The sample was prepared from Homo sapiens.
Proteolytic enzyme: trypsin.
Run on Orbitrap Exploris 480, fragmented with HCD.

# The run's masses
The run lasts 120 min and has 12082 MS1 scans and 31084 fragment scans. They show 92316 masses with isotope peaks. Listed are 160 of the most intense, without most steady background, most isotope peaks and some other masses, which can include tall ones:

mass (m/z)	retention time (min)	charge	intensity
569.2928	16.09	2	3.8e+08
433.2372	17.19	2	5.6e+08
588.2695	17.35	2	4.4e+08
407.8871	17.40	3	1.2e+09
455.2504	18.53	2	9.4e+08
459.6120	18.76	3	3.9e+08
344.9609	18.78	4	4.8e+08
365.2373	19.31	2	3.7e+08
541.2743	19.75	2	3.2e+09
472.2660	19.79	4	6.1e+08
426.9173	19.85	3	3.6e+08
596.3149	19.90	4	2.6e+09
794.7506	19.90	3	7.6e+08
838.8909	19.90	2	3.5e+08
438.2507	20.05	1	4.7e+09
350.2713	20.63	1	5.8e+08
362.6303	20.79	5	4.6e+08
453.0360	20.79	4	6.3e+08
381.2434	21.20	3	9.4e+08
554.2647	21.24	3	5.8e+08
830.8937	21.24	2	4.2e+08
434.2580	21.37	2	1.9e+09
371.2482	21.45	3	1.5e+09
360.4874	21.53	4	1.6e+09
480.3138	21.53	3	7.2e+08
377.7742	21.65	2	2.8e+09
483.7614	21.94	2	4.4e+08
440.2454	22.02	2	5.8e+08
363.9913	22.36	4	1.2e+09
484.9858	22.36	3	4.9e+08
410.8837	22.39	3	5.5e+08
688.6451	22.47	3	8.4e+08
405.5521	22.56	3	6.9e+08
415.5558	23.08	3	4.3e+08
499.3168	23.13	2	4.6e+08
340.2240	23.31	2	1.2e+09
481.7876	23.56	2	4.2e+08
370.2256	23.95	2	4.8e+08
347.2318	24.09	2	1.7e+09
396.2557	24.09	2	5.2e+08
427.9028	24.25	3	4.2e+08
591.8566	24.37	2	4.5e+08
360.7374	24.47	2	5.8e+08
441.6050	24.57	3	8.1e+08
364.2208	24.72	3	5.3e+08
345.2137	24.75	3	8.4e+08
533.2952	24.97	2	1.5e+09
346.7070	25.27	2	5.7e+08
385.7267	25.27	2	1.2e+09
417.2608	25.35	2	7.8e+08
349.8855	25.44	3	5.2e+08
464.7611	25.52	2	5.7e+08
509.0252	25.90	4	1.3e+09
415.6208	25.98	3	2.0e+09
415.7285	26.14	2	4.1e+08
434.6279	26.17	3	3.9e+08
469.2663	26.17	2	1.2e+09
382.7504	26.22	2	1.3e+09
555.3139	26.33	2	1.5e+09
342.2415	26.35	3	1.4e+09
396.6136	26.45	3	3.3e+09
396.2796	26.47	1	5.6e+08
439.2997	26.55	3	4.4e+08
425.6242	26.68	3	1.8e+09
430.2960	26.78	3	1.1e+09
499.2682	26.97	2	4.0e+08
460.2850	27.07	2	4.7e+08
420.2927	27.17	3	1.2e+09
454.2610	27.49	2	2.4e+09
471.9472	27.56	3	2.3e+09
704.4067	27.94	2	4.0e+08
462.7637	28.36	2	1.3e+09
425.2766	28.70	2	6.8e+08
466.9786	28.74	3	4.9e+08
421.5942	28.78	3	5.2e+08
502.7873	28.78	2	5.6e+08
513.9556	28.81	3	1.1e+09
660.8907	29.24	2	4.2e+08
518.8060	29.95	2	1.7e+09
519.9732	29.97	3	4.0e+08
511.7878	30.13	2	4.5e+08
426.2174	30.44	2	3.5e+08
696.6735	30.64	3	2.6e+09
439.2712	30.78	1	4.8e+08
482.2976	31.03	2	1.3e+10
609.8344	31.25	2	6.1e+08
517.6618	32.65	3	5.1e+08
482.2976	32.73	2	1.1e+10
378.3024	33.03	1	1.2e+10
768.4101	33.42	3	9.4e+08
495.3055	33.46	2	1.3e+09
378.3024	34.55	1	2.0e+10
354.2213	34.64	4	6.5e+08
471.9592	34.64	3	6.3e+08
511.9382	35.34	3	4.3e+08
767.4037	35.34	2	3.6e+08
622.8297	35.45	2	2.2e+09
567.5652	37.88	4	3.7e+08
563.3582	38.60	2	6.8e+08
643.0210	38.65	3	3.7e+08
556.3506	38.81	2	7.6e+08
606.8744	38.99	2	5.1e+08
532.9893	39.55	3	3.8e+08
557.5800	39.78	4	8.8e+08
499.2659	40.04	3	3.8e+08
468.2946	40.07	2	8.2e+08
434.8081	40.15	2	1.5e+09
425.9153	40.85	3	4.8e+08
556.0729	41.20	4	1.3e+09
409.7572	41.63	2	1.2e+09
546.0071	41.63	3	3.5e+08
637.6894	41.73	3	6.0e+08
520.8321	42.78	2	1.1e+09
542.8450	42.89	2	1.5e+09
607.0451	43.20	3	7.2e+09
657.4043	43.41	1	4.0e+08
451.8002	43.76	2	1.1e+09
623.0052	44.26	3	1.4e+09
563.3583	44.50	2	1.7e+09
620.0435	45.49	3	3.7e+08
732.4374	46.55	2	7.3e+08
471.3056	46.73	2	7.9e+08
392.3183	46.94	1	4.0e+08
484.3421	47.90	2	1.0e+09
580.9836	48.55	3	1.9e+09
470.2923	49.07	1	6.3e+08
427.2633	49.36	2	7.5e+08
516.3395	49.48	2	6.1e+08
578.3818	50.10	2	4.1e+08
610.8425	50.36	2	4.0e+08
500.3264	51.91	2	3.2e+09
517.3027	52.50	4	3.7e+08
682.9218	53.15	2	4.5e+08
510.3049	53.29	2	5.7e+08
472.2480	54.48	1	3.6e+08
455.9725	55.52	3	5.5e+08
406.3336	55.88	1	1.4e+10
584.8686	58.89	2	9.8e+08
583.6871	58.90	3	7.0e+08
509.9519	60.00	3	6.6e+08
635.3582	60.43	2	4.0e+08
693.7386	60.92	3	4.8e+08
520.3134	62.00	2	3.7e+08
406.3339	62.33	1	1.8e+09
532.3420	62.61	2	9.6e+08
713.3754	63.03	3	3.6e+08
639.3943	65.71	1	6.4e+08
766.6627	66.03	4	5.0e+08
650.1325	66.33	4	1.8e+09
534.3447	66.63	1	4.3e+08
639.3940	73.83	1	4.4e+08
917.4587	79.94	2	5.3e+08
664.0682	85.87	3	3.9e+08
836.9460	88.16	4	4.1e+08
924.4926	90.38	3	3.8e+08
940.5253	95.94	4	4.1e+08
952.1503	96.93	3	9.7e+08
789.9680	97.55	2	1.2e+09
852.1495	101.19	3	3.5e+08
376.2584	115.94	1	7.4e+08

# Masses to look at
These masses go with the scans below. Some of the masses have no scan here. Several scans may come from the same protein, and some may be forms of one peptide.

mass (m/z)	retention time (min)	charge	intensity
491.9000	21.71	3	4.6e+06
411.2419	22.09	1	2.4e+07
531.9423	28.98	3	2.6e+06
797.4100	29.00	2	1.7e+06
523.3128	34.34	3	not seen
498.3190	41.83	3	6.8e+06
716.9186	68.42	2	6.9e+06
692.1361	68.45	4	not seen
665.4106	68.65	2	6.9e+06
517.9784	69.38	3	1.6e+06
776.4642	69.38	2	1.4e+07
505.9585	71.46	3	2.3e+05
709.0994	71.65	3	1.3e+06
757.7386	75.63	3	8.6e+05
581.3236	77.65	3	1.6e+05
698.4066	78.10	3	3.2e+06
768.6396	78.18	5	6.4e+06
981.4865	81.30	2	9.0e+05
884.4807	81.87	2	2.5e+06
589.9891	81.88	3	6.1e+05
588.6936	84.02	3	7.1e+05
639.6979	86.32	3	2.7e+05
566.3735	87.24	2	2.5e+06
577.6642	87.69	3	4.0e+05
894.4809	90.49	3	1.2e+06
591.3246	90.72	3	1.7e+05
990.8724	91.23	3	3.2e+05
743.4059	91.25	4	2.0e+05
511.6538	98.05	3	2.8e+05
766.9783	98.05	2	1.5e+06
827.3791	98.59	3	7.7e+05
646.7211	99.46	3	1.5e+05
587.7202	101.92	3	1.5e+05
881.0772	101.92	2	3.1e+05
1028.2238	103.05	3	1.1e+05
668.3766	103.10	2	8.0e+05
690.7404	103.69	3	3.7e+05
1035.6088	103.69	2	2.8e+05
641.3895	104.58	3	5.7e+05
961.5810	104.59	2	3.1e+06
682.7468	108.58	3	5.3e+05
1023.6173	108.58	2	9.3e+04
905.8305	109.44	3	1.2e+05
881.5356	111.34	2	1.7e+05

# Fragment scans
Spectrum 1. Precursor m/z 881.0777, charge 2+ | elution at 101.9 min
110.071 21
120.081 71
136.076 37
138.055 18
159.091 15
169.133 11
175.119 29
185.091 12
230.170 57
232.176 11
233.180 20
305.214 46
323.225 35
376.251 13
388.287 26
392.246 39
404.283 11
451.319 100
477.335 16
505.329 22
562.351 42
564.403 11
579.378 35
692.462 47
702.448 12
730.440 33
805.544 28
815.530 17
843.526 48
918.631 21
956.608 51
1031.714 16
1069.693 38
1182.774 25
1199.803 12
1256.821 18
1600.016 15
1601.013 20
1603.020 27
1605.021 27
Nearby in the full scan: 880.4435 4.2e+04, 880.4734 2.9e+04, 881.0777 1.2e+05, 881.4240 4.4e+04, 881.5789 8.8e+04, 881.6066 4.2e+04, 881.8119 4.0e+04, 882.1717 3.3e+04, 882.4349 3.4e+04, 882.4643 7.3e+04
Interpretation: (+304.21)-SLGPALLLLQK(+304.21)
Confidence: very strong
Protein: Matrix metalloproteinase-9 (MMP9, P14780)
Fragment annotation: 305.214: tag ion, 392.246: b1, 451.319: y1, 477.335: a2, 505.329: b2, 562.351: b3, 579.378: y2, 692.462: y3, 702.448: a5, 730.440: b5, 805.544: y4, 815.530: a6, 843.526: b6, 918.631: y5, 956.608: b7, 1031.714: y6, 1069.693: b8, 1182.774: b9, 1199.803: y8, 1256.821: y9

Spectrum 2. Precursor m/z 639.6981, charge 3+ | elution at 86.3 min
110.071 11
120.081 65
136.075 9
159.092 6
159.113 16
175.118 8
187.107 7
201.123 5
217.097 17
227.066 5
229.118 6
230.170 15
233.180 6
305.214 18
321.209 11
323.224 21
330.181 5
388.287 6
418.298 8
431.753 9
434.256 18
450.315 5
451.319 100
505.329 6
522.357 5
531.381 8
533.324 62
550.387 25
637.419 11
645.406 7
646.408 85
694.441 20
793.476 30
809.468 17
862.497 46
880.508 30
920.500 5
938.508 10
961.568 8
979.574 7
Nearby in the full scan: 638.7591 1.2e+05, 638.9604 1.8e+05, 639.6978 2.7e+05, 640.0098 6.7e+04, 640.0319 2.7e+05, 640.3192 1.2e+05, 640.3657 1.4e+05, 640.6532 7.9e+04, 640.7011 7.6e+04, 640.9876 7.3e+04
Interpretation: (+304.21)-EVIFSVEDGSVK(+304.21)
Confidence: very strong
Protein: Echinoderm microtubule-associated protein-like 2 (EML2, O95834)
Fragment annotation: 120.081: immonium F, 159.113: int SV-CO, 187.107: int SV, 201.123: int VE-CO, 229.118: int VE, 305.214: tag ion, 434.256: b1, 451.319: y1, 505.329: a2, 533.324: b2, 550.387: y2, 637.419: y3, 646.408: b3, 694.441: y4, 793.476: b4, 809.468: y5, 862.497: b5-H2O, 880.508: b5, 920.500: y6-H2O, 938.508: y6, 961.568: b6-H2O, 979.574: b6

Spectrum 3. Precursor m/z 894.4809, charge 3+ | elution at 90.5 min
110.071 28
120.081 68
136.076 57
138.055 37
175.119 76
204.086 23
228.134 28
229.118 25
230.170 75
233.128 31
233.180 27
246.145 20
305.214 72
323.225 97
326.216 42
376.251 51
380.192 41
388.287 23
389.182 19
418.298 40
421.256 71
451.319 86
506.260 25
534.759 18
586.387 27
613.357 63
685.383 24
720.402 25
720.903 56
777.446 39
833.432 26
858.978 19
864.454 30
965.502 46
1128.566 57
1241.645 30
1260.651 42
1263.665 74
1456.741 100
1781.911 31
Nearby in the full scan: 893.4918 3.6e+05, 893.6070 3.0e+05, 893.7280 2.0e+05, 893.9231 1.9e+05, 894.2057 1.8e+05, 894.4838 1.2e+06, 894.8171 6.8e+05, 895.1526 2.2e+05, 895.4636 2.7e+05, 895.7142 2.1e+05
Interpretation: (+304.21)-M(+31.99)K(+304.21)PLDGSALYTGSALDFVR
Confidence: strong
Protein: Collagen alpha-3(VI) chain (COL6A3, P12111)
Fragment annotation: 120.081: immonium F, 136.076: immonium Y, 175.119: y1, 229.118: int LD, 305.214: tag ion, 421.256: y3, 613.357: b5^2+, 685.383: b7^2+, 720.402: y6, 720.903: b8^2+, 777.446: b9^2+, 858.978: b10^2+, 864.454: y8, 965.502: y9, 1128.566: y10, 1241.645: y11, 1456.741: y14, 1781.911: y17

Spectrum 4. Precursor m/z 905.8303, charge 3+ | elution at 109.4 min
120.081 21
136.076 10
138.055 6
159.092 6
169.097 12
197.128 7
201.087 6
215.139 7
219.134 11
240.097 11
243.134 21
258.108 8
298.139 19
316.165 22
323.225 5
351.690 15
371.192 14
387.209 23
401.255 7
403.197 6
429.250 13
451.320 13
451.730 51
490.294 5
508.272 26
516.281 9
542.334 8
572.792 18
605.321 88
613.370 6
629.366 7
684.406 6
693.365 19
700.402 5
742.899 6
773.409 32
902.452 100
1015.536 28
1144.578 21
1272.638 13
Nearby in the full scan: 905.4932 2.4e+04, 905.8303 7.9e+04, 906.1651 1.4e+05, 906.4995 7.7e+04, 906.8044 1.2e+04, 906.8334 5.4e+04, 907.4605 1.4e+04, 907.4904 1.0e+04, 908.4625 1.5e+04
Interpretation: (+304.21)-NADPAELEQIVLSPAFILAAESL
Confidence: strong
Protein: Collagen alpha-3(VI) chain (COL6A3, P12111)
Fragment annotation: 120.081: immonium F, 169.097: int PA, 201.087: int AE, 215.139: int EL-CO, 219.134: y2, 240.097: int EQ-H2O, 243.134: int EL, 258.108: int EQ, 298.139: int PAE, 316.165: int PAF, 371.192: int LEQ, 403.197: int SPAF, 429.250: int PAFI, 490.294: b2, 542.334: int PAFIL, 605.321: b3, 613.370: int PAFILA, 773.409: b5, 902.452: b6, 1015.536: b7, 1144.578: b8, 1272.638: b9

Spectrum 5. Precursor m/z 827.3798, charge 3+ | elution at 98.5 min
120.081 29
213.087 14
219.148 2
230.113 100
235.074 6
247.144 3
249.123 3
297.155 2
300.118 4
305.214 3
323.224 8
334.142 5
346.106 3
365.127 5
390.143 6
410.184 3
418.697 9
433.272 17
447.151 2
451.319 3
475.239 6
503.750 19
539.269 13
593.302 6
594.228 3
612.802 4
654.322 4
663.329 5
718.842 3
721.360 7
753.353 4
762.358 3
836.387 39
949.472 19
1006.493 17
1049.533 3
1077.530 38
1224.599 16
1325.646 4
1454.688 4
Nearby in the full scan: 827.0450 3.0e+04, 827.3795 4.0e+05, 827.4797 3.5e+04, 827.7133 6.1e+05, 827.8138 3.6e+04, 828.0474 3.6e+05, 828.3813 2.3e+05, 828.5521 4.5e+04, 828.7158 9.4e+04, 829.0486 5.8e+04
Interpretation: (+304.21)-QC(+57.02)QDLGAFTESM(+15.99)VVFGC(+57.02)PN
Confidence: very strong
Protein: Complement C3 (C3, P01024)
Fragment annotation: 120.081: immonium F, 213.087: y2-NH3, 219.148: int VF-CO, 230.113: y2, 235.074: int SM(+15.99), 247.144: int VF, 249.123: int FT, 305.214: tag ion, 334.142: int SM(+15.99)V, 365.127: int FGC(+57.02), 390.143: y3, 433.272: b1, 593.302: b2, 594.228: y5, 721.360: b3, 836.387: b4, 949.472: b5, 1006.493: b6, 1049.533: a7, 1077.530: b7, 1224.599: b8, 1325.646: b9, 1454.688: b10

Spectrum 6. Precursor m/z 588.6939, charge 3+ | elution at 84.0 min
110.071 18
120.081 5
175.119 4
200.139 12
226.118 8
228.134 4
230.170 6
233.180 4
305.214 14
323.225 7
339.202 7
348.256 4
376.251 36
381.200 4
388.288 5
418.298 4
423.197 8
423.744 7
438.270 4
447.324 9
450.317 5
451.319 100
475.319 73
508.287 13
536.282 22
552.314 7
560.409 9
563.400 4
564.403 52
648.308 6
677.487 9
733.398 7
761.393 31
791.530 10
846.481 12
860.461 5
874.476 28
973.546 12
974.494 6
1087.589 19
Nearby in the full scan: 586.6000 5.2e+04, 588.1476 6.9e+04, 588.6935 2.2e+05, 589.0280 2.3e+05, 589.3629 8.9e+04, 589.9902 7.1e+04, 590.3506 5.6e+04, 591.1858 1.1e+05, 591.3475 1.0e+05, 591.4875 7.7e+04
Interpretation: IGDLHPQIVNLLK(+304.21)
Confidence: very strong
Protein: Collagen alpha-3(VI) chain (COL6A3, P12111)
Fragment annotation: 110.071: immonium H, 200.139: int NL-CO, 226.118: int PQ, 228.134: int NL, 305.214: tag ion, 339.202: int PQI, 381.200: b7^2+, 423.197: int GDLH, 438.270: int PQIV, 451.319: y1, 508.287: a5, 536.282: b5, 552.314: int PQIVN, 564.403: y2, 677.487: y3, 733.398: a7, 761.393: b7, 791.530: y4, 846.481: a8, 874.476: b8, 973.546: b9, 1087.589: b10

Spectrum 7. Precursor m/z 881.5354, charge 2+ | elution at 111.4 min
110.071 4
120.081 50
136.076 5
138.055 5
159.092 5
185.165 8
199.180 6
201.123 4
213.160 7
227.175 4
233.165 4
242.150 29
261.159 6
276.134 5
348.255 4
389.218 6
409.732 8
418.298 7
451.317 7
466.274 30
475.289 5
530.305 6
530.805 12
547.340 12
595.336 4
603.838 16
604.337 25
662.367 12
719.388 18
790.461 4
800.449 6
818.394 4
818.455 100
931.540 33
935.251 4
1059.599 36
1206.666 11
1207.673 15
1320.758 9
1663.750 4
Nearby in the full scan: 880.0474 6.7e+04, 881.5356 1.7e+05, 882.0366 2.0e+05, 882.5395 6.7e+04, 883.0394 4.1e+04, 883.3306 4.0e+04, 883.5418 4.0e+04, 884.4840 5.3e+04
Interpretation: (+304.21)-IEDGVLQFLVLLV
Confidence: very strong
Protein: Collagen alpha-3(VI) chain (COL6A3, P12111)
Fragment annotation: 120.081: immonium F, 199.180: int LL-CO, 213.160: y2-H2O, 227.175: int LL, 233.165: int FL-CO, 242.150: int LQ, 261.159: int FL, 276.134: int QF, 389.218: int LQF, 418.298: b1, 547.340: b2, 662.367: b3, 719.388: b4, 790.461: a5, 800.449: b5-H2O, 818.455: b5, 931.540: b6, 1059.599: b7, 1206.666: b8, 1207.673: b8 iso1

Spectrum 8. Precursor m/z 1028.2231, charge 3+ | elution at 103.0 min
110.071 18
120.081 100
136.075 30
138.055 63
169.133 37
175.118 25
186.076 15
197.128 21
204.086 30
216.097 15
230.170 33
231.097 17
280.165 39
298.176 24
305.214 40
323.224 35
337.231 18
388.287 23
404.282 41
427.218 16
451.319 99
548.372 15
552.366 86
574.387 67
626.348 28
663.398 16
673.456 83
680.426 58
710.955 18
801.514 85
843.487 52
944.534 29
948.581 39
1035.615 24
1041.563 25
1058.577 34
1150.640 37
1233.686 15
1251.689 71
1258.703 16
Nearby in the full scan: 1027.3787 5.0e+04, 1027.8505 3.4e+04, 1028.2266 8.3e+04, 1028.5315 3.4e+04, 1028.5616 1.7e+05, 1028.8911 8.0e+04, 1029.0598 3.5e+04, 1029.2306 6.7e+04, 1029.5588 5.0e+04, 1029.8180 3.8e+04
Interpretation: (+304.21)-VGLVQFSDTPVTEFSLNTYQTK(+304.21)
Confidence: very strong
Protein: Collagen alpha-3(VI) chain (COL6A3, P12111)
Fragment annotation: 120.081: immonium F, 136.075: immonium Y, 169.133: int PV-CO, 197.128: int PV, 216.097: int NT, 231.097: int TE, 280.165: int TPV-H2O, 298.176: int TPV, 305.214: tag ion, 404.282: b1, 427.218: int PVTE, 451.319: y1, 552.366: y2, 574.387: b3, 663.398: y3-NH3, 673.456: b4, 680.426: y3, 801.514: b5, 843.487: y4, 944.534: y5, 948.581: b6, 1035.615: b7, 1058.577: y6, 1150.640: b8, 1233.686: b9-H2O, 1251.689: b9, 1258.703: y8

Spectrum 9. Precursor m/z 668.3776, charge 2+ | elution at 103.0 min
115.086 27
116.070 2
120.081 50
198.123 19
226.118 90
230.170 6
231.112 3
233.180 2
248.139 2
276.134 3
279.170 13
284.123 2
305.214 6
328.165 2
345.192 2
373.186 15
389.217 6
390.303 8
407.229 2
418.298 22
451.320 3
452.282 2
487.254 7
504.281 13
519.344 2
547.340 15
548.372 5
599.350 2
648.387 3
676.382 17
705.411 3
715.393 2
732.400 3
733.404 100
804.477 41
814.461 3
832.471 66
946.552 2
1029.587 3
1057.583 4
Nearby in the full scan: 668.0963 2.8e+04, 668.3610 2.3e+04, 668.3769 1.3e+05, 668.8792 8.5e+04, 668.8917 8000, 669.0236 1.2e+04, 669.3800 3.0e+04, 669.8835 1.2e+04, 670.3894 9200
Interpretation: (+304.21)-IEEGVPQFL
Confidence: very strong
Protein: Collagen alpha-3(VI) chain (COL6A3, P12111)
Fragment annotation: 120.081: immonium F, 198.123: int PQ-CO, 226.118: int PQ, 248.139: int QF-CO, 276.134: int QF, 279.170: y2, 305.214: tag ion, 373.186: int PQF, 389.217: y3-H2O, 390.303: a1, 407.229: y3, 418.298: b1, 487.254: y4-NH3, 504.281: y4, 519.344: a2, 547.340: b2, 648.387: a3, 676.382: b3, 705.411: a4, 715.393: b4-H2O, 733.404: b4, 804.477: a5, 814.461: b5-H2O, 832.471: b5, 1029.587: a7, 1057.583: b7

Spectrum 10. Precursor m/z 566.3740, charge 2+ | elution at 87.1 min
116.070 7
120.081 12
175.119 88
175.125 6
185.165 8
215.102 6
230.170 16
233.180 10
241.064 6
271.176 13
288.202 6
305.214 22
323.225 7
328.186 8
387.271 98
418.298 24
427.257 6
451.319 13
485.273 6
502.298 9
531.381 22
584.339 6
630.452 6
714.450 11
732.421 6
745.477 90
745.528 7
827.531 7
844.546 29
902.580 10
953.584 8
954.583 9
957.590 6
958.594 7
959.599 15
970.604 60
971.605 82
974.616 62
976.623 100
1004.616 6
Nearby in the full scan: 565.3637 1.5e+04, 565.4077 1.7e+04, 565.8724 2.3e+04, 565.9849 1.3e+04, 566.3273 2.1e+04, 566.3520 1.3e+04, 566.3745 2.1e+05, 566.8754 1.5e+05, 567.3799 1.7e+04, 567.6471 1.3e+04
Interpretation: (+304.21)-LIVDVIR
Confidence: very strong
Protein: Ras GTPase-activating-like protein IQGAP1 (IQGAP1, P46940)
Fragment annotation: 175.119: y1, 215.102: int VD, 271.176: y2-NH3, 288.202: y2, 305.214: tag ion, 328.186: int IVD, 387.271: y3, 418.298: b1, 427.257: int IVDV, 485.273: y4-NH3, 502.298: y4, 531.381: b2, 584.339: y5-NH3, 630.452: b3, 714.450: y6, 745.477: b4, 844.546: b5

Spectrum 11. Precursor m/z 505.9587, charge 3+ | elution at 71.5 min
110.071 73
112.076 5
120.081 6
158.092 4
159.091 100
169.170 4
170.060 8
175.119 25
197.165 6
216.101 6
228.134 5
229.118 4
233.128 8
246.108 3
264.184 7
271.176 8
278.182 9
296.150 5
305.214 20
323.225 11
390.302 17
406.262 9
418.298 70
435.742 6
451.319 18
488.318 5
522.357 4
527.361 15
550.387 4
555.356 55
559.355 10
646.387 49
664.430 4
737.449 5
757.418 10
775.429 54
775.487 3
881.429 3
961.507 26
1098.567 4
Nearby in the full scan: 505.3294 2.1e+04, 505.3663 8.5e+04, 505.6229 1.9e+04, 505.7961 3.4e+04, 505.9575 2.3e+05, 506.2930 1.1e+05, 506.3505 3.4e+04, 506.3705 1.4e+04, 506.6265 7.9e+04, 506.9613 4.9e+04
Interpretation: (+304.21)-IHWESASLLR
Confidence: very strong
Protein: Complement C3 (C3, P01024)
Fragment annotation: 110.071: immonium H, 158.092: y1-NH3, 159.091: immonium W, 175.119: y1, 246.108: int SAS, 271.176: y2-NH3, 278.182: b2^2+, 305.214: tag ion, 390.302: a1, 418.298: b1, 435.742: b4^2+, 488.318: y4, 527.361: a2, 555.356: b2, 559.355: y5, 646.387: y6, 757.418: y7-H2O, 775.429: y7, 961.507: y8, 1098.567: y9

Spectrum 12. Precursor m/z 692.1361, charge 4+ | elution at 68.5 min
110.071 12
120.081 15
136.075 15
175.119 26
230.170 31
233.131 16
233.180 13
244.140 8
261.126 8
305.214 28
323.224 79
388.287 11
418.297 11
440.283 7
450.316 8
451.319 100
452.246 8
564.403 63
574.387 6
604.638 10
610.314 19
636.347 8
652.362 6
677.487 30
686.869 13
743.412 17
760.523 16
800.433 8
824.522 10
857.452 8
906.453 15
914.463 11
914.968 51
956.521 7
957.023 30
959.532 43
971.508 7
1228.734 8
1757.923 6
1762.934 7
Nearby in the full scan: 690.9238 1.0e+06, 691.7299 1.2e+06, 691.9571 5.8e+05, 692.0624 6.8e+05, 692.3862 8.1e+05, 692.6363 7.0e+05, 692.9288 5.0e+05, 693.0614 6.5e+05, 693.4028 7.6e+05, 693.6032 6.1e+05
Interpretation: unassigned

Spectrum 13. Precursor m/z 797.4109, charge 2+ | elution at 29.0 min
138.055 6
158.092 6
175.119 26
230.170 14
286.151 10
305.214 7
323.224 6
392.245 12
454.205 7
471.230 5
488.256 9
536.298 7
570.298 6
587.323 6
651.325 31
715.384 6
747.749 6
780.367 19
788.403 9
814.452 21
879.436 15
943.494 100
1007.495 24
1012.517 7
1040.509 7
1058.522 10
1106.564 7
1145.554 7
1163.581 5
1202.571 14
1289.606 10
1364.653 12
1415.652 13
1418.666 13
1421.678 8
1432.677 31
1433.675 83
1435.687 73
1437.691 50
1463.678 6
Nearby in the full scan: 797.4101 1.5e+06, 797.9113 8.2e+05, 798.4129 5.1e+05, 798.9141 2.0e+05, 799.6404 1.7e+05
Interpretation: (+304.21)-SGSDEVQVGQQR
Confidence: very strong
Protein: Complement C3 (C3, P01024)
Fragment annotation: 158.092: y1-NH3, 175.119: y1, 286.151: y2-NH3, 305.214: tag ion, 392.245: b1, 471.230: y4-NH3, 488.256: y4, 536.298: b3, 570.298: y5-NH3, 587.323: y5, 651.325: b4, 715.384: y6, 780.367: b5, 788.403: p-H2O^2+, 814.452: y7, 879.436: b6, 943.494: y8, 1007.495: b7, 1040.509: y9-H2O, 1058.522: y9, 1106.564: b8, 1145.554: y10, 1163.581: b9, 1202.571: y11

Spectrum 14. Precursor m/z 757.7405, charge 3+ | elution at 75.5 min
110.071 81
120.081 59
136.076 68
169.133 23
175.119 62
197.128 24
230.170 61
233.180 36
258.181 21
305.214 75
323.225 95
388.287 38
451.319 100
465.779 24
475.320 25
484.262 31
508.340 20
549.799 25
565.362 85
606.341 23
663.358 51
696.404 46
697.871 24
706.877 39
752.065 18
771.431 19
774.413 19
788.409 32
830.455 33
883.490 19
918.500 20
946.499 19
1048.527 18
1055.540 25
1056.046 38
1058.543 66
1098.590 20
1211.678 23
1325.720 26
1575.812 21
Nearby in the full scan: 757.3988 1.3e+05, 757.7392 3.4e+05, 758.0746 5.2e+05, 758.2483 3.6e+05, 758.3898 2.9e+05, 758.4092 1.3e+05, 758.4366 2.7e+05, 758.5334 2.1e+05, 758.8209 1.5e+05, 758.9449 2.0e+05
Interpretation: (+304.21)-TRPEFYLNSYMNK(+304.21)
Confidence: very strong
Protein: Collagen alpha-3(VI) chain (COL6A3, P12111)
Fragment annotation: 120.081: immonium F, 136.076: immonium Y, 305.214: tag ion, 451.319: y1, 549.799: b6^2+, 565.362: y2, 606.341: b7^2+, 663.358: b8^2+, 696.404: y3, 697.871: b9-H2O^2+, 706.877: b9^2+, 752.065: p-NH3^3+, 771.431: b4-NH3, 788.409: b10^2+, 918.500: b5-NH3, 946.499: y5, 1098.590: b6, 1211.678: b7, 1325.720: b8, 1575.812: b10

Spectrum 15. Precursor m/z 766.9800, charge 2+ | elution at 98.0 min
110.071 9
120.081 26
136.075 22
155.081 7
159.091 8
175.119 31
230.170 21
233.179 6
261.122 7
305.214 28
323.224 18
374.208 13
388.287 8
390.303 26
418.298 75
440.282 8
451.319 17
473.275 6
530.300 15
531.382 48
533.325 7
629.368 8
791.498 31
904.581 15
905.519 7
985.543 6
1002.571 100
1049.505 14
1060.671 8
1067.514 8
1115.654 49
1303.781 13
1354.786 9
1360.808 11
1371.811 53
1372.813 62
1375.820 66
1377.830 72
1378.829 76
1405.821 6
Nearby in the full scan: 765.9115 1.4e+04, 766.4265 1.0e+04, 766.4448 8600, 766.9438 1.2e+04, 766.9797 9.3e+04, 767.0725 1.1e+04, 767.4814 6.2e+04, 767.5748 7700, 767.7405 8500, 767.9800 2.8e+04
Interpretation: (+304.21)-LLPYIVGVAQR
Confidence: very strong
Protein: Collagen alpha-3(VI) chain (COL6A3, P12111)
Fragment annotation: 136.075: immonium Y, 175.119: y1, 261.122: int PY, 305.214: tag ion, 374.208: int LPY, 390.303: a1, 418.298: b1, 473.275: int PYIV, 530.300: y5, 531.382: b2, 629.368: y6, 791.498: b4, 904.581: b5, 905.519: y8, 985.543: y9-NH3, 1002.571: y9, 1060.671: b7, 1115.654: y10

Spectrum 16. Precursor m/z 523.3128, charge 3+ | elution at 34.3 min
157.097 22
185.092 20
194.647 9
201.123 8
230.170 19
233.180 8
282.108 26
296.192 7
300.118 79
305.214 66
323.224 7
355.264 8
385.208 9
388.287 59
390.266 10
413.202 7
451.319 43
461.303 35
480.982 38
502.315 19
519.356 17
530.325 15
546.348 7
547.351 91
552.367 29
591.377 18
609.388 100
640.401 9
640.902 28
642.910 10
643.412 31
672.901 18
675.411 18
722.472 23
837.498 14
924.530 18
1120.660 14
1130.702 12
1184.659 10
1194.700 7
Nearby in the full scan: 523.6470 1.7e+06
Interpretation: NK(+304.21)PSDLGTK(+304.21)
Confidence: very strong
Protein: Stress-induced-phosphoprotein 1 (STIP1, P31948)
Fragment annotation: 282.108: int PSD-H2O, 296.192: y3-H2O^2+, 300.118: int PSD, 305.214: tag ion, 413.202: int PSDL, 451.319: y1, 519.356: a2, 530.325: b2-NH3, 547.351: b2, 552.367: y2, 591.377: y3-H2O, 609.388: y3, 722.472: y4, 837.498: y5, 924.530: y6

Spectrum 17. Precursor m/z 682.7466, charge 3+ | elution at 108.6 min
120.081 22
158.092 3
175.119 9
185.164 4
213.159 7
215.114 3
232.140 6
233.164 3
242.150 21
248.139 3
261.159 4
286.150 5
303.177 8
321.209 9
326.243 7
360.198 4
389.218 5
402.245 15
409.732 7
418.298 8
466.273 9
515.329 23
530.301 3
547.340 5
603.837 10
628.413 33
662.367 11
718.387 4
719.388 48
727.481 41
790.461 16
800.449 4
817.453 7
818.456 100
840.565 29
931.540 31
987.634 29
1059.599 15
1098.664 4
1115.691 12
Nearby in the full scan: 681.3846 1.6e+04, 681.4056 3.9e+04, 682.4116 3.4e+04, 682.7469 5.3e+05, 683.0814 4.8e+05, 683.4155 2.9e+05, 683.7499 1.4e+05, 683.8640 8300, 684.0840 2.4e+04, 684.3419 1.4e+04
Against scan 7, this peptide measures about 284.16 Da heavier. Recurring here: scan 7's b1, b2, b3, b4, b5, b6 and b7.
Interpretation: (+304.21)-IEDGVLQFLVLLVAGR
Confidence: very strong
Protein: Collagen alpha-3(VI) chain (COL6A3, P12111)
Fragment annotation: 120.081: immonium F, 158.092: y1-NH3, 175.119: y1, 185.164: int VL-CO, 213.159: int VL, 215.114: y2-NH3, 232.140: y2, 233.164: int FL-CO, 242.150: int LQ, 261.159: int FL, 286.150: y3-NH3, 303.177: y3, 326.243: int LVL, 389.218: int LQF, 402.245: y4, 418.298: b1, 515.329: y5, 547.340: b2, 628.413: y6, 662.367: b3, 719.388: b4, 727.481: y7, 790.461: a5, 800.449: b5-H2O, 818.456: b5, 840.565: y8, 931.540: b6, 987.634: y9, 1059.599: b7, 1098.664: y10-NH3, 1115.691: y10

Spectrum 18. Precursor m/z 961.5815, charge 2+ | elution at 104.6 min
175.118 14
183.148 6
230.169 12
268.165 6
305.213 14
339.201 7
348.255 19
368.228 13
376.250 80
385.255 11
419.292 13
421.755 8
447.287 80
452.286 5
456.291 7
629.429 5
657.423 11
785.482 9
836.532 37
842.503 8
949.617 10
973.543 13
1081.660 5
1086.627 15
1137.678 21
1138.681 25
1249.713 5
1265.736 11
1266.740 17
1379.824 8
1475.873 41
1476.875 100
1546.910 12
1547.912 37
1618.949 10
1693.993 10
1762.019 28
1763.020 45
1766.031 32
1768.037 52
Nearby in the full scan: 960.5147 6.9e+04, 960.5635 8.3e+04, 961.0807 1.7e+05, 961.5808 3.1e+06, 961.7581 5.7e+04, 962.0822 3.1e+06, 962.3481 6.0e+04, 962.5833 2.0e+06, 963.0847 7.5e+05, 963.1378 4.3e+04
Interpretation: (+304.21)-AAPLQGMLPGLLAPLR
Confidence: very strong
Protein: Collagen alpha-3(VI) chain (COL6A3, P12111)
Fragment annotation: 175.118: y1, 268.165: int LPG, 305.213: tag ion, 339.201: int PLQ, 348.255: a1, 368.228: y3-NH3, 376.250: b1, 385.255: y3, 419.292: a2, 447.287: b2, 452.286: int PGLLA, 456.291: y4, 629.429: a4, 657.423: b4, 785.482: b5, 836.532: y8, 842.503: b6, 949.617: y9, 973.543: b7, 1086.627: b8, 1137.678: y11, 1138.681: y11 iso1, 1265.736: y12, 1475.873: y14, 1546.910: y15

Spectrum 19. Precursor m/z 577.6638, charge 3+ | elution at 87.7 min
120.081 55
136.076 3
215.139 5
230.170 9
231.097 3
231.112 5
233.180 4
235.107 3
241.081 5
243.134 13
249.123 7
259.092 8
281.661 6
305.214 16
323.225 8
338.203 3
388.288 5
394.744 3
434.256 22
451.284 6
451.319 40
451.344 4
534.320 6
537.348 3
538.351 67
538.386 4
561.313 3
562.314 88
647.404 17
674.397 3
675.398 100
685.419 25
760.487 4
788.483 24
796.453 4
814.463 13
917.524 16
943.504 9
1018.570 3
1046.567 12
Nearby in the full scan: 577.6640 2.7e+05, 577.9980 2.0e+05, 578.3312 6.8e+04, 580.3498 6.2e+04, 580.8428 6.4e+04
Interpretation: (+304.21)-EQILEEFSK(+304.21)
Confidence: very strong
Protein: Heterogeneous nuclear ribonucleoprotein Q (SYNCRIP, O60506)
Fragment annotation: 120.081: immonium F, 215.139: int LE-CO, 231.097: int EE-CO, 235.107: int FS, 241.081: int EE-H2O, 243.134: int LE, 259.092: int EE, 305.214: tag ion, 434.256: b1, 451.319: y1, 534.320: a2, 538.351: y2, 562.314: b2, 647.404: a3, 675.398: b3, 685.419: y3, 760.487: a4, 788.483: b4, 796.453: y4-H2O, 814.463: y4, 917.524: b5, 943.504: y5, 1018.570: a6, 1046.567: b6

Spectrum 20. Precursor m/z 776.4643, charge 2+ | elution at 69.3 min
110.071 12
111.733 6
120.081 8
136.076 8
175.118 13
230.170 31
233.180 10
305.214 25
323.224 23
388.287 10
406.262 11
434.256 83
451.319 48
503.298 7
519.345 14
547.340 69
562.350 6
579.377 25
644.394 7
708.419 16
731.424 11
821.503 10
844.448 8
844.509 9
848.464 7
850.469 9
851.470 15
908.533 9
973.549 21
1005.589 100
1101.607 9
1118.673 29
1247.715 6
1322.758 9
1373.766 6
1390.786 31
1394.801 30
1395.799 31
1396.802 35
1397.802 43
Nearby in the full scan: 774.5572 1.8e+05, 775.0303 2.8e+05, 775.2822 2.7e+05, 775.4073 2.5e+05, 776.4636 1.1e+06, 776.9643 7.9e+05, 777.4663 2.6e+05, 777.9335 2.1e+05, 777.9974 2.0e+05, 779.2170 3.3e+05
Interpretation: (+304.21)-ELPSLEQK(+304.21)
Confidence: very strong
Protein: Collagen alpha-3(VI) chain (COL6A3, P12111)
Fragment annotation: 305.214: tag ion, 406.262: a1, 434.256: b1, 451.319: y1, 503.298: y6^2+, 519.345: a2, 547.340: b2, 562.350: y2-NH3, 579.377: y2, 644.394: b3, 708.419: y3, 731.424: b4, 821.503: y4, 844.509: b5, 908.533: y5, 973.549: b6, 1005.589: y6, 1101.607: b7, 1118.673: y7

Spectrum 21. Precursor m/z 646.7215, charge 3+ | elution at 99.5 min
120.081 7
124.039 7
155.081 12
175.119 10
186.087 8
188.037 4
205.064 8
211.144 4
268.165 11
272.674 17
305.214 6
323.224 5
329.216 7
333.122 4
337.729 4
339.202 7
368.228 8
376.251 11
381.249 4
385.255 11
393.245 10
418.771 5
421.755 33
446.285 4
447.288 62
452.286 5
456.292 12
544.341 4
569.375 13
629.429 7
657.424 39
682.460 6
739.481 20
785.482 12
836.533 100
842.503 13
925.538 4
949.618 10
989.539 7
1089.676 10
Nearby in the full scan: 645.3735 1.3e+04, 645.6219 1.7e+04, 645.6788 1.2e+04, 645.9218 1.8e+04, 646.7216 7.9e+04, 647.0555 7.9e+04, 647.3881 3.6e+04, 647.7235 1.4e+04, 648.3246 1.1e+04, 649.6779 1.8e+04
Against scan 18, the neutral mass is about 15.99 Da heavier. The peaks in common include that scan's b4, b5, b6, y1, y3, y4, y8 and y9. Moved by the same mass: scan 18's b7 to 989.539.
Interpretation: (+304.21)-AAPLQGM(+15.99)LPGLLAPLR
Confidence: very strong
Protein: Collagen alpha-3(VI) chain (COL6A3, P12111)
Fragment annotation: 155.081: int PG, 175.119: y1, 186.087: int QG, 205.064: int GM(+15.99), 211.144: int PL, 268.165: int LPG, 305.214: tag ion, 333.122: int QGM(+15.99), 339.202: int PLQ, 368.228: y3-NH3, 376.251: b1, 381.249: int LPGL, 385.255: y3, 418.771: y8^2+, 447.288: b2, 452.286: int PGLLA, 456.292: y4, 544.341: b3, 569.375: y5, 629.429: a4, 657.424: b4, 682.460: y6, 739.481: y7, 785.482: b5, 836.533: y8, 842.503: b6, 925.538: b7-CH4SO, 949.618: y9, 989.539: b7, 1089.676: y11-CH4SO

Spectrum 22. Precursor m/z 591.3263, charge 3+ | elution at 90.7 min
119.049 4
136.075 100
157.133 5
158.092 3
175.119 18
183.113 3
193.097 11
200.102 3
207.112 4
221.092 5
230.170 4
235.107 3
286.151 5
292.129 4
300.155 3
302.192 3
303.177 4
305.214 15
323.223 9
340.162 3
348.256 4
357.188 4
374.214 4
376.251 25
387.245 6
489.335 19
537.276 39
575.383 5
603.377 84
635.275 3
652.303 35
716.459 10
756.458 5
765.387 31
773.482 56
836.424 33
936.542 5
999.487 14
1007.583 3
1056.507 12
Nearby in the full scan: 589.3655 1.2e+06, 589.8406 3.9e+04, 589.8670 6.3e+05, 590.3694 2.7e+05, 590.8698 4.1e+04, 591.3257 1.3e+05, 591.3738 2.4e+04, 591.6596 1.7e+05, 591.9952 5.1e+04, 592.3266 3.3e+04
Interpretation: (+304.21)-ALNLGYALDYAQR
Confidence: very strong
Protein: Collagen alpha-3(VI) chain (COL6A3, P12111)
Fragment annotation: 136.075: immonium Y, 158.092: y1-NH3, 175.119: y1, 193.097: int GY-CO, 200.102: int AQ, 207.112: int YA-CO, 221.092: int GY, 235.107: int YA, 286.151: y2-NH3, 292.129: int GYA, 300.155: int ALD, 303.177: y2, 305.214: tag ion, 348.256: a1, 357.188: y3-NH3, 374.214: y3, 376.251: b1, 489.335: b2, 537.276: y4, 575.383: a3, 603.377: b3, 635.275: y5-NH3, 652.303: y5, 716.459: b4, 756.458: b5-NH3, 765.387: y6, 773.482: b5, 836.424: y7, 936.542: b6, 999.487: y8, 1007.583: b7, 1056.507: y9

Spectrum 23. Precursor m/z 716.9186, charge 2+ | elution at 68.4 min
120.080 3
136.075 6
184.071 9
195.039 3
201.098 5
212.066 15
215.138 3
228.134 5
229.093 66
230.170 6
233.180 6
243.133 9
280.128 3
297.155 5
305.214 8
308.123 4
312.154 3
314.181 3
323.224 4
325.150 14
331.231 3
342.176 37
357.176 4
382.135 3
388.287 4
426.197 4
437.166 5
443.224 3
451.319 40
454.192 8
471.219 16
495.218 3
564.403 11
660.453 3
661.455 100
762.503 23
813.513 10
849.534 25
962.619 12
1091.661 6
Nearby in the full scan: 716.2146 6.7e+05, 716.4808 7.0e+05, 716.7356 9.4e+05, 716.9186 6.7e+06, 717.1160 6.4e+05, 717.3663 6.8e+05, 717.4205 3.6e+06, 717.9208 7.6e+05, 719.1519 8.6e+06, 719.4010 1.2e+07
Interpretation: NNLELSTPLK(+304.21)
Confidence: very strong
Protein: Vitamin K-dependent protein S (PROS1, P07225)
Fragment annotation: 201.098: a2, 212.066: b2-NH3, 215.138: int LE-CO, 228.134: int NL, 229.093: b2, 243.133: int LE, 305.214: tag ion, 314.181: a3, 325.150: b3-NH3, 342.176: b3, 357.176: int NLE, 443.224: a4, 451.319: y1, 454.192: b4-NH3, 471.219: b4, 564.403: y2, 661.455: y3, 762.503: y4, 849.534: y5, 962.619: y6, 1091.661: y7

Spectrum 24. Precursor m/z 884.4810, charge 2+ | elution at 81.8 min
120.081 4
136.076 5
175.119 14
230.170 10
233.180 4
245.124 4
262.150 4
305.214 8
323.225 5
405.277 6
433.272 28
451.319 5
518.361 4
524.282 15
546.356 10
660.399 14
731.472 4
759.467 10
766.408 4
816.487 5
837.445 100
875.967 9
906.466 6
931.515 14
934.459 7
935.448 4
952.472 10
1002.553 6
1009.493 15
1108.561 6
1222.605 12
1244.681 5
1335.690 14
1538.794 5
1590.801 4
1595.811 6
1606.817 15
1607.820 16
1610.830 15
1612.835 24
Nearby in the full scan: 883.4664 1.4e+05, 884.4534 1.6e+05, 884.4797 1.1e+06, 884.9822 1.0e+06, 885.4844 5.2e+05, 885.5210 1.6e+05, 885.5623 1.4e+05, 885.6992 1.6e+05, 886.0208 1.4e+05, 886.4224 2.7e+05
Interpretation: (+304.21)-QINVGN(+0.98)ALEYVSR
Confidence: very strong
Protein: Collagen alpha-3(VI) chain (COL6A3, P12111)
Fragment annotation: 136.076: immonium Y, 175.119: y1, 245.124: y2-NH3, 262.150: y2, 305.214: tag ion, 405.277: a1, 433.272: b1, 518.361: a2, 524.282: y4, 546.356: b2, 660.399: b3, 731.472: a4, 759.467: b4, 766.408: y6, 816.487: b5, 837.445: y7, 875.967: p-NH3^2+, 931.515: b6, 934.459: y8-H2O, 935.448: y8-NH3, 952.472: y8, 1002.553: b7, 1009.493: y9, 1108.561: y10, 1222.605: y11, 1244.681: b9, 1335.690: y12

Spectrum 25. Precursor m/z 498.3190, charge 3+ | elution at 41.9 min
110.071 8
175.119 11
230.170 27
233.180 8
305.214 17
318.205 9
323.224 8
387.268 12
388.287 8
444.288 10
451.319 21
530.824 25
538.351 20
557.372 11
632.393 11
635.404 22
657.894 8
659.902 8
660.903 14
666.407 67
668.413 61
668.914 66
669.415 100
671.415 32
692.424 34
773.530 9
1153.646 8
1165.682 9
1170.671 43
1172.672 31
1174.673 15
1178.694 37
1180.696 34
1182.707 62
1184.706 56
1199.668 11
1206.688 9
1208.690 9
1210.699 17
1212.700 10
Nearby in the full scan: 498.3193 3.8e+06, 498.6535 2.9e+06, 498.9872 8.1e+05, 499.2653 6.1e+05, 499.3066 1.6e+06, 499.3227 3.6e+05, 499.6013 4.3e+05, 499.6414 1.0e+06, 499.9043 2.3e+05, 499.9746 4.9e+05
Interpretation: (+304.21)-RLNIGPSK(+304.21)
Confidence: very strong
Protein: Collagen alpha-3(VI) chain (COL6A3, P12111)
Fragment annotation: 305.214: tag ion, 318.205: y3^2+, 451.319: y1, 538.351: y2, 557.372: b2-NH3, 635.404: y3, 671.415: b3-NH3, 692.424: y4

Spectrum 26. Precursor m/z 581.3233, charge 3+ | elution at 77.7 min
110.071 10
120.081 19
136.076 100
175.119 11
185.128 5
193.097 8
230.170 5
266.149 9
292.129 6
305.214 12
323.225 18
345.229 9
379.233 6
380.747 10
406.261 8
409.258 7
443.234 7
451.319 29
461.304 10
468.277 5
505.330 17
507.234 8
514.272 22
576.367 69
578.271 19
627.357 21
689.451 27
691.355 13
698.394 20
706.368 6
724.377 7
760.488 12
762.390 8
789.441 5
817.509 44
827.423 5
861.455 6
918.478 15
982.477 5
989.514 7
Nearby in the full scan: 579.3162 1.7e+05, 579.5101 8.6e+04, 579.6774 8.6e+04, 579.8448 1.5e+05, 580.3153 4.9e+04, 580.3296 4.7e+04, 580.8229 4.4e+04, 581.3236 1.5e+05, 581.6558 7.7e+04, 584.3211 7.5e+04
Interpretation: (+304.21)-TVAIAGYALAQM(+15.99)GR
Confidence: very strong
Protein: Complement C3 (C3, P01024)
Fragment annotation: 136.076: immonium Y, 175.119: y1, 185.128: int AI, 292.129: int AGY, 305.214: tag ion, 406.261: b1, 443.234: y4-CH4SO, 505.330: b2, 507.234: y4, 514.272: y5-CH4SO, 576.367: b3, 578.271: y5, 627.357: y6-CH4SO, 689.451: b4, 691.355: y6, 698.394: y7-CH4SO, 760.488: b5, 762.390: y7, 817.509: b6, 861.455: y8-CH4SO, 918.478: y9-CH4SO, 982.477: y9, 989.514: y10-CH4SO

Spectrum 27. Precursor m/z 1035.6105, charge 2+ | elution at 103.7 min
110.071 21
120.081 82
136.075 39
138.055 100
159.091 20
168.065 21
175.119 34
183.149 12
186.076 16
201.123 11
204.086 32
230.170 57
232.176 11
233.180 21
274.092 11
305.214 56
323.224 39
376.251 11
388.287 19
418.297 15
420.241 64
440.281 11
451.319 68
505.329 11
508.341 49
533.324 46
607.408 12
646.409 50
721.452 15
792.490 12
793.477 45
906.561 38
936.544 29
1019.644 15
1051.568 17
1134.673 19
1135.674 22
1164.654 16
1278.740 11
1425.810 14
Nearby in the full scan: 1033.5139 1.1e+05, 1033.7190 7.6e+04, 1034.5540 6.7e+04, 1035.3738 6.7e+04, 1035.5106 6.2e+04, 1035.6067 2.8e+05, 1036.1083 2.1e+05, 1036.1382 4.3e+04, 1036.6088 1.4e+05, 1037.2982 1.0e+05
Interpretation: (+304.21)-DIIFLLDGSANVGK(+304.21)
Confidence: very strong
Protein: Collagen alpha-3(VI) chain (COL6A3, P12111)
Fragment annotation: 120.081: immonium F, 305.214: tag ion, 420.241: b1, 451.319: y1, 505.329: a2, 508.341: y2, 533.324: b2, 607.408: y3, 646.409: b3, 721.452: y4, 792.490: y5, 793.477: b4, 906.561: b5, 936.544: y7, 1019.644: b6, 1051.568: y8, 1134.673: b7, 1135.674: b7 iso1, 1164.654: y9

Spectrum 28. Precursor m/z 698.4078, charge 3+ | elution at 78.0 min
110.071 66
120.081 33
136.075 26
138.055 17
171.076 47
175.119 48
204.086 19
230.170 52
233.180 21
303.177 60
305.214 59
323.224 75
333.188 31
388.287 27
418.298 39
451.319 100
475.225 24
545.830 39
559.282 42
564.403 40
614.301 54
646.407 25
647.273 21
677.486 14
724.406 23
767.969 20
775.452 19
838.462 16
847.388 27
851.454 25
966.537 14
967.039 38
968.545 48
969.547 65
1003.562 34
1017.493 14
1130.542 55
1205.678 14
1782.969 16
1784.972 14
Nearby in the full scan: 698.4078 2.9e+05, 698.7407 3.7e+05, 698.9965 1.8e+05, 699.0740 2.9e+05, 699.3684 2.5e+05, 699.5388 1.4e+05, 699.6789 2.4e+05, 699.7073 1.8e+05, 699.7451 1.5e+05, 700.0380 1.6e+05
Interpretation: (+304.21)-IIDELN(+0.98)VK(+304.21)PEGTR
Confidence: very strong
Protein: Collagen alpha-3(VI) chain (COL6A3, P12111)
Fragment annotation: 175.119: y1, 305.214: tag ion, 333.188: y3, 418.298: b1, 545.830: y7^2+, 559.282: y5, 646.407: b3, 724.406: y10^2+, 767.969: b8^2+, 775.452: b4, 838.462: y12^2+, 1003.562: b6, 1205.678: y8

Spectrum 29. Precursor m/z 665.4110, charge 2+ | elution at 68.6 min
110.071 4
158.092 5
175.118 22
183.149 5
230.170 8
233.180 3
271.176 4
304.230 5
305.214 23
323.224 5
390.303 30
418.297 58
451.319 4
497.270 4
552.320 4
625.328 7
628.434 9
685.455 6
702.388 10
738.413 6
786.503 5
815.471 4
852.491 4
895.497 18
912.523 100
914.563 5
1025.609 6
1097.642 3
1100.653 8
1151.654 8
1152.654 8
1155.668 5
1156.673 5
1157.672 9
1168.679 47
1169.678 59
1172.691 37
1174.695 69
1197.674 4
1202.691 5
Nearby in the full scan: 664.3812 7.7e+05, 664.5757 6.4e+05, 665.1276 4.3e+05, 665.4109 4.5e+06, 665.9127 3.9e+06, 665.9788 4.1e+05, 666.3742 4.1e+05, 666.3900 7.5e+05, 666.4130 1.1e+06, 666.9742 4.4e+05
Interpretation: (+304.21)-LPIGTQQIR
Confidence: very strong
Protein: Collagen alpha-3(VI) chain (COL6A3, P12111)
Fragment annotation: 158.092: y1-NH3, 175.118: y1, 271.176: y2-NH3, 305.214: tag ion, 390.303: a1, 418.297: b1, 497.270: int PIGTQ, 625.328: int PIGTQQ, 628.434: b3, 685.455: b4, 702.388: y6, 786.503: b5, 815.471: y7, 895.497: y8-NH3, 912.523: y8, 914.563: b6

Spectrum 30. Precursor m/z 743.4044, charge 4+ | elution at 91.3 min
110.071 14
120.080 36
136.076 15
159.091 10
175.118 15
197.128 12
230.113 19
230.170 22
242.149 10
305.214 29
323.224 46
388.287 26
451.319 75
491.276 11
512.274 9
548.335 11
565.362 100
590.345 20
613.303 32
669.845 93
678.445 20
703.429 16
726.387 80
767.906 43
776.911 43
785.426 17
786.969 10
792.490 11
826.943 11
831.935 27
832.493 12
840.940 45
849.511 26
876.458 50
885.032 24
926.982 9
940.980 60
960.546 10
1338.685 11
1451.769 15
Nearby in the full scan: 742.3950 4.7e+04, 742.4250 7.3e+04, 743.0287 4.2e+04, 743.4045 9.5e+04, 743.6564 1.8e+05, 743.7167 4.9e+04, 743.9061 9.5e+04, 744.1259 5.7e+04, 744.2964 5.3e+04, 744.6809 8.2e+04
Interpretation: (+304.21)-ERDVYEELLTQAEIQGNINK(+304.21)
Confidence: very strong
Protein: Ras GTPase-activating-like protein IQGAP1 (IQGAP1, P46940)
Fragment annotation: 136.076: immonium Y, 230.113: int TQ, 242.149: int IQ, 305.214: tag ion, 451.319: y1, 548.335: y2-NH3, 565.362: y2, 613.303: b7^2+, 669.845: b8^2+, 678.445: y3, 726.387: b9^2+, 767.906: b10-H2O^2+, 776.911: b10^2+, 792.490: y4, 831.935: b11-H2O^2+, 840.940: b11^2+, 849.511: y5, 876.458: b12^2+, 940.980: b13^2+, 960.546: y6-NH3, 1338.685: b8, 1451.769: b9

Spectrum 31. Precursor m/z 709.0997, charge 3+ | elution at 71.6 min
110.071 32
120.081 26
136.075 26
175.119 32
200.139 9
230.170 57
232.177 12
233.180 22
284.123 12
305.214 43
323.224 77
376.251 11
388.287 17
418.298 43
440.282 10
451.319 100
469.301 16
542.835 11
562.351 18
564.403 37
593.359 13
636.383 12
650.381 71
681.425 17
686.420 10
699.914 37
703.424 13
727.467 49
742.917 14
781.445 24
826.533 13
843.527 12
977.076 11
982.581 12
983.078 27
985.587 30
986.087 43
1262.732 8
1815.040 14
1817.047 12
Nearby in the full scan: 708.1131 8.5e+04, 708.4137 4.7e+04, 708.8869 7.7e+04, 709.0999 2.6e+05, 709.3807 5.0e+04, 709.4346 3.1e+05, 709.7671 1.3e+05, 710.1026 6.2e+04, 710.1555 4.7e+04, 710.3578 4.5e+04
Interpretation: (+304.21)-AK(+304.21)EFTNVYIK(+304.21)
Confidence: very strong
Protein: Polyadenylate-binding protein 1 (PABPC1, P11940) (or a close relative)
Fragment annotation: 120.081: immonium F, 136.075: immonium Y, 305.214: tag ion, 376.251: b1, 451.319: y1, 469.301: b3^2+, 542.835: b4^2+, 562.351: int K(+304.21)E, 564.403: y2, 593.359: b5^2+, 650.381: b6^2+, 699.914: b7^2+, 703.424: p-NH3^3+, 727.467: y3, 781.445: b8^2+, 826.533: y4

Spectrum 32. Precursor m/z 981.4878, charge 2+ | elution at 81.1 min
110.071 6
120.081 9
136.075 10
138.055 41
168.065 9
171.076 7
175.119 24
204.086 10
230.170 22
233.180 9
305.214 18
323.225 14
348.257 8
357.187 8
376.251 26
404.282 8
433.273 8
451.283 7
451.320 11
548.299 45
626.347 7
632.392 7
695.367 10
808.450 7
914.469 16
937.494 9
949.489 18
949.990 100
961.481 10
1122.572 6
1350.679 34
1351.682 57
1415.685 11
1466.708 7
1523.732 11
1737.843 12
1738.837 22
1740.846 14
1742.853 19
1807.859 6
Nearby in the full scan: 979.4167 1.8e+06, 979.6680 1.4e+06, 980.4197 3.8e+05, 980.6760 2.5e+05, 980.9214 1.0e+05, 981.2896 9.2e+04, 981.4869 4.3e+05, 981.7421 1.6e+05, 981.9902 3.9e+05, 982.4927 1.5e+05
Interpretation: (+304.21)-AGDFLEANYM(+15.99)NLQR
Confidence: very strong
Protein: Complement C3 (C3, P01024)
Fragment annotation: 120.081: immonium F, 136.075: immonium Y, 175.119: y1, 305.214: tag ion, 348.257: a1, 376.251: b1, 433.273: b2, 548.299: b3, 695.367: b4, 808.450: b5, 937.494: b6, 949.489: p-CH4SO^2+, 961.481: y8-CH4SO, 1122.572: b8, 1350.679: y11-CH4SO

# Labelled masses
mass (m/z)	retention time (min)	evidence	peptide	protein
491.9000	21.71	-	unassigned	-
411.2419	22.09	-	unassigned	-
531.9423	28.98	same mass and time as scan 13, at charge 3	(+304.21)-SGSDEVQVGQQR	C3
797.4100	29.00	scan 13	(+304.21)-SGSDEVQVGQQR	C3
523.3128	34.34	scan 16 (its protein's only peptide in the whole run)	NK(+304.21)PSDLGTK(+304.21)	STIP1 (rests on one peptide)
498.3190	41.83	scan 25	(+304.21)-RLNIGPSK(+304.21)	COL6A3
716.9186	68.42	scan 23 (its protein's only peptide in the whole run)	NNLELSTPLK(+304.21)	PROS1 (rests on one peptide)
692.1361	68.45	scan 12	unassigned	-
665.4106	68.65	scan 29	(+304.21)-LPIGTQQIR	COL6A3
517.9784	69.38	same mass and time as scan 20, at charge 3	(+304.21)-ELPSLEQK(+304.21)	COL6A3
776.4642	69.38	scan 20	(+304.21)-ELPSLEQK(+304.21)	COL6A3
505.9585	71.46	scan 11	(+304.21)-IHWESASLLR	C3
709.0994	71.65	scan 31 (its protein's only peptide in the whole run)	(+304.21)-AK(+304.21)EFTNVYIK(+304.21)	PABPC1 (or a close relative) (rests on one peptide)
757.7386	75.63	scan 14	(+304.21)-TRPEFYLNSYMNK(+304.21)	COL6A3
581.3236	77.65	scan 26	(+304.21)-TVAIAGYALAQM(+15.99)GR	C3
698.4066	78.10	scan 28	(+304.21)-IIDELN(+0.98)VK(+304.21)PEGTR	COL6A3
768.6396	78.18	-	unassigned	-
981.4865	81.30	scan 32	(+304.21)-AGDFLEANYM(+15.99)NLQR	C3
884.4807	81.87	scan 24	(+304.21)-QINVGN(+0.98)ALEYVSR	COL6A3
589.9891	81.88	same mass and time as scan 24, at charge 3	(+304.21)-QINVGN(+0.98)ALEYVSR	COL6A3
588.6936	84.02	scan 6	IGDLHPQIVNLLK(+304.21)	COL6A3
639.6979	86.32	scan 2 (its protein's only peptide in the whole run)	(+304.21)-EVIFSVEDGSVK(+304.21)	EML2 (rests on one peptide)
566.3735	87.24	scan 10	(+304.21)-LIVDVIR	IQGAP1
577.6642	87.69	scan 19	(+304.21)-EQILEEFSK(+304.21)	SYNCRIP
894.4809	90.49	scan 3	(+304.21)-M(+31.99)K(+304.21)PLDGSALYTGSALDFVR	COL6A3
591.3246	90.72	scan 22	(+304.21)-ALNLGYALDYAQR	COL6A3
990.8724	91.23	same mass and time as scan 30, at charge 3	(+304.21)-ERDVYEELLTQAEIQGNINK(+304.21)	IQGAP1
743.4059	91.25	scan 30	(+304.21)-ERDVYEELLTQAEIQGNINK(+304.21)	IQGAP1
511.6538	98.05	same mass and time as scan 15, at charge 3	(+304.21)-LLPYIVGVAQR	COL6A3
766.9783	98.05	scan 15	(+304.21)-LLPYIVGVAQR	COL6A3
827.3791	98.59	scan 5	(+304.21)-QC(+57.02)QDLGAFTESM(+15.99)VVFGC(+57.02)PN	C3
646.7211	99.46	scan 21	(+304.21)-AAPLQGM(+15.99)LPGLLAPLR	COL6A3
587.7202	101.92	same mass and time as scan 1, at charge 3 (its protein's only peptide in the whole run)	(+304.21)-SLGPALLLLQK(+304.21)	MMP9 (rests on one peptide)
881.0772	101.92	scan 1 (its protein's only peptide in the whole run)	(+304.21)-SLGPALLLLQK(+304.21)	MMP9 (rests on one peptide)
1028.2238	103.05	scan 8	(+304.21)-VGLVQFSDTPVTEFSLNTYQTK(+304.21)	COL6A3
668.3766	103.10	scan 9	(+304.21)-IEEGVPQFL	COL6A3
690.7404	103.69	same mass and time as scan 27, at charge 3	(+304.21)-DIIFLLDGSANVGK(+304.21)	COL6A3
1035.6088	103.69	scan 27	(+304.21)-DIIFLLDGSANVGK(+304.21)	COL6A3
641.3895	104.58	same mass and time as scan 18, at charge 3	(+304.21)-AAPLQGMLPGLLAPLR	COL6A3
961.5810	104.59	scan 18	(+304.21)-AAPLQGMLPGLLAPLR	COL6A3
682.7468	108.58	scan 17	(+304.21)-IEDGVLQFLVLLVAGR	COL6A3
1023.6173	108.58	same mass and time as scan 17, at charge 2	(+304.21)-IEDGVLQFLVLLVAGR	COL6A3
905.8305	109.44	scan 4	(+304.21)-NADPAELEQIVLSPAFILAAESL	COL6A3
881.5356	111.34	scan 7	(+304.21)-IEDGVLQFLVLLV	COL6A3

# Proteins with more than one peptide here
- Scans 3, 4, 6, 7, 8, 9, 14, 15, 17, 18, 20, 21, 22, 24, 25, 27, 28 and 29: 17 peptides of Collagen alpha-3(VI) chain (COL6A3, P12111). These scans cover residues 272-280, 415-425, 515-533, 610-625, 639-652, 678-699, 862-874, 913-925, 936-951, 977-999, 1002-1014, 1076-1088, 1309-1321, 1332-1340, 1396-1403 and 1465-1472 of its 3177 residues.
- Scans 5, 11, 13, 26 and 32: 5 peptides of Complement C3 (C3, P01024). These scans cover residues 1172-1185, 1188-1201, 1311-1320, 1571-1582 and 1645-1663 of its 1663 residues.
- Scans 10 and 30: 2 peptides of Ras GTPase-activating-like protein IQGAP1 (IQGAP1, P46940). These scans cover residues 283-302 and 1391-1397 of its 1657 residues.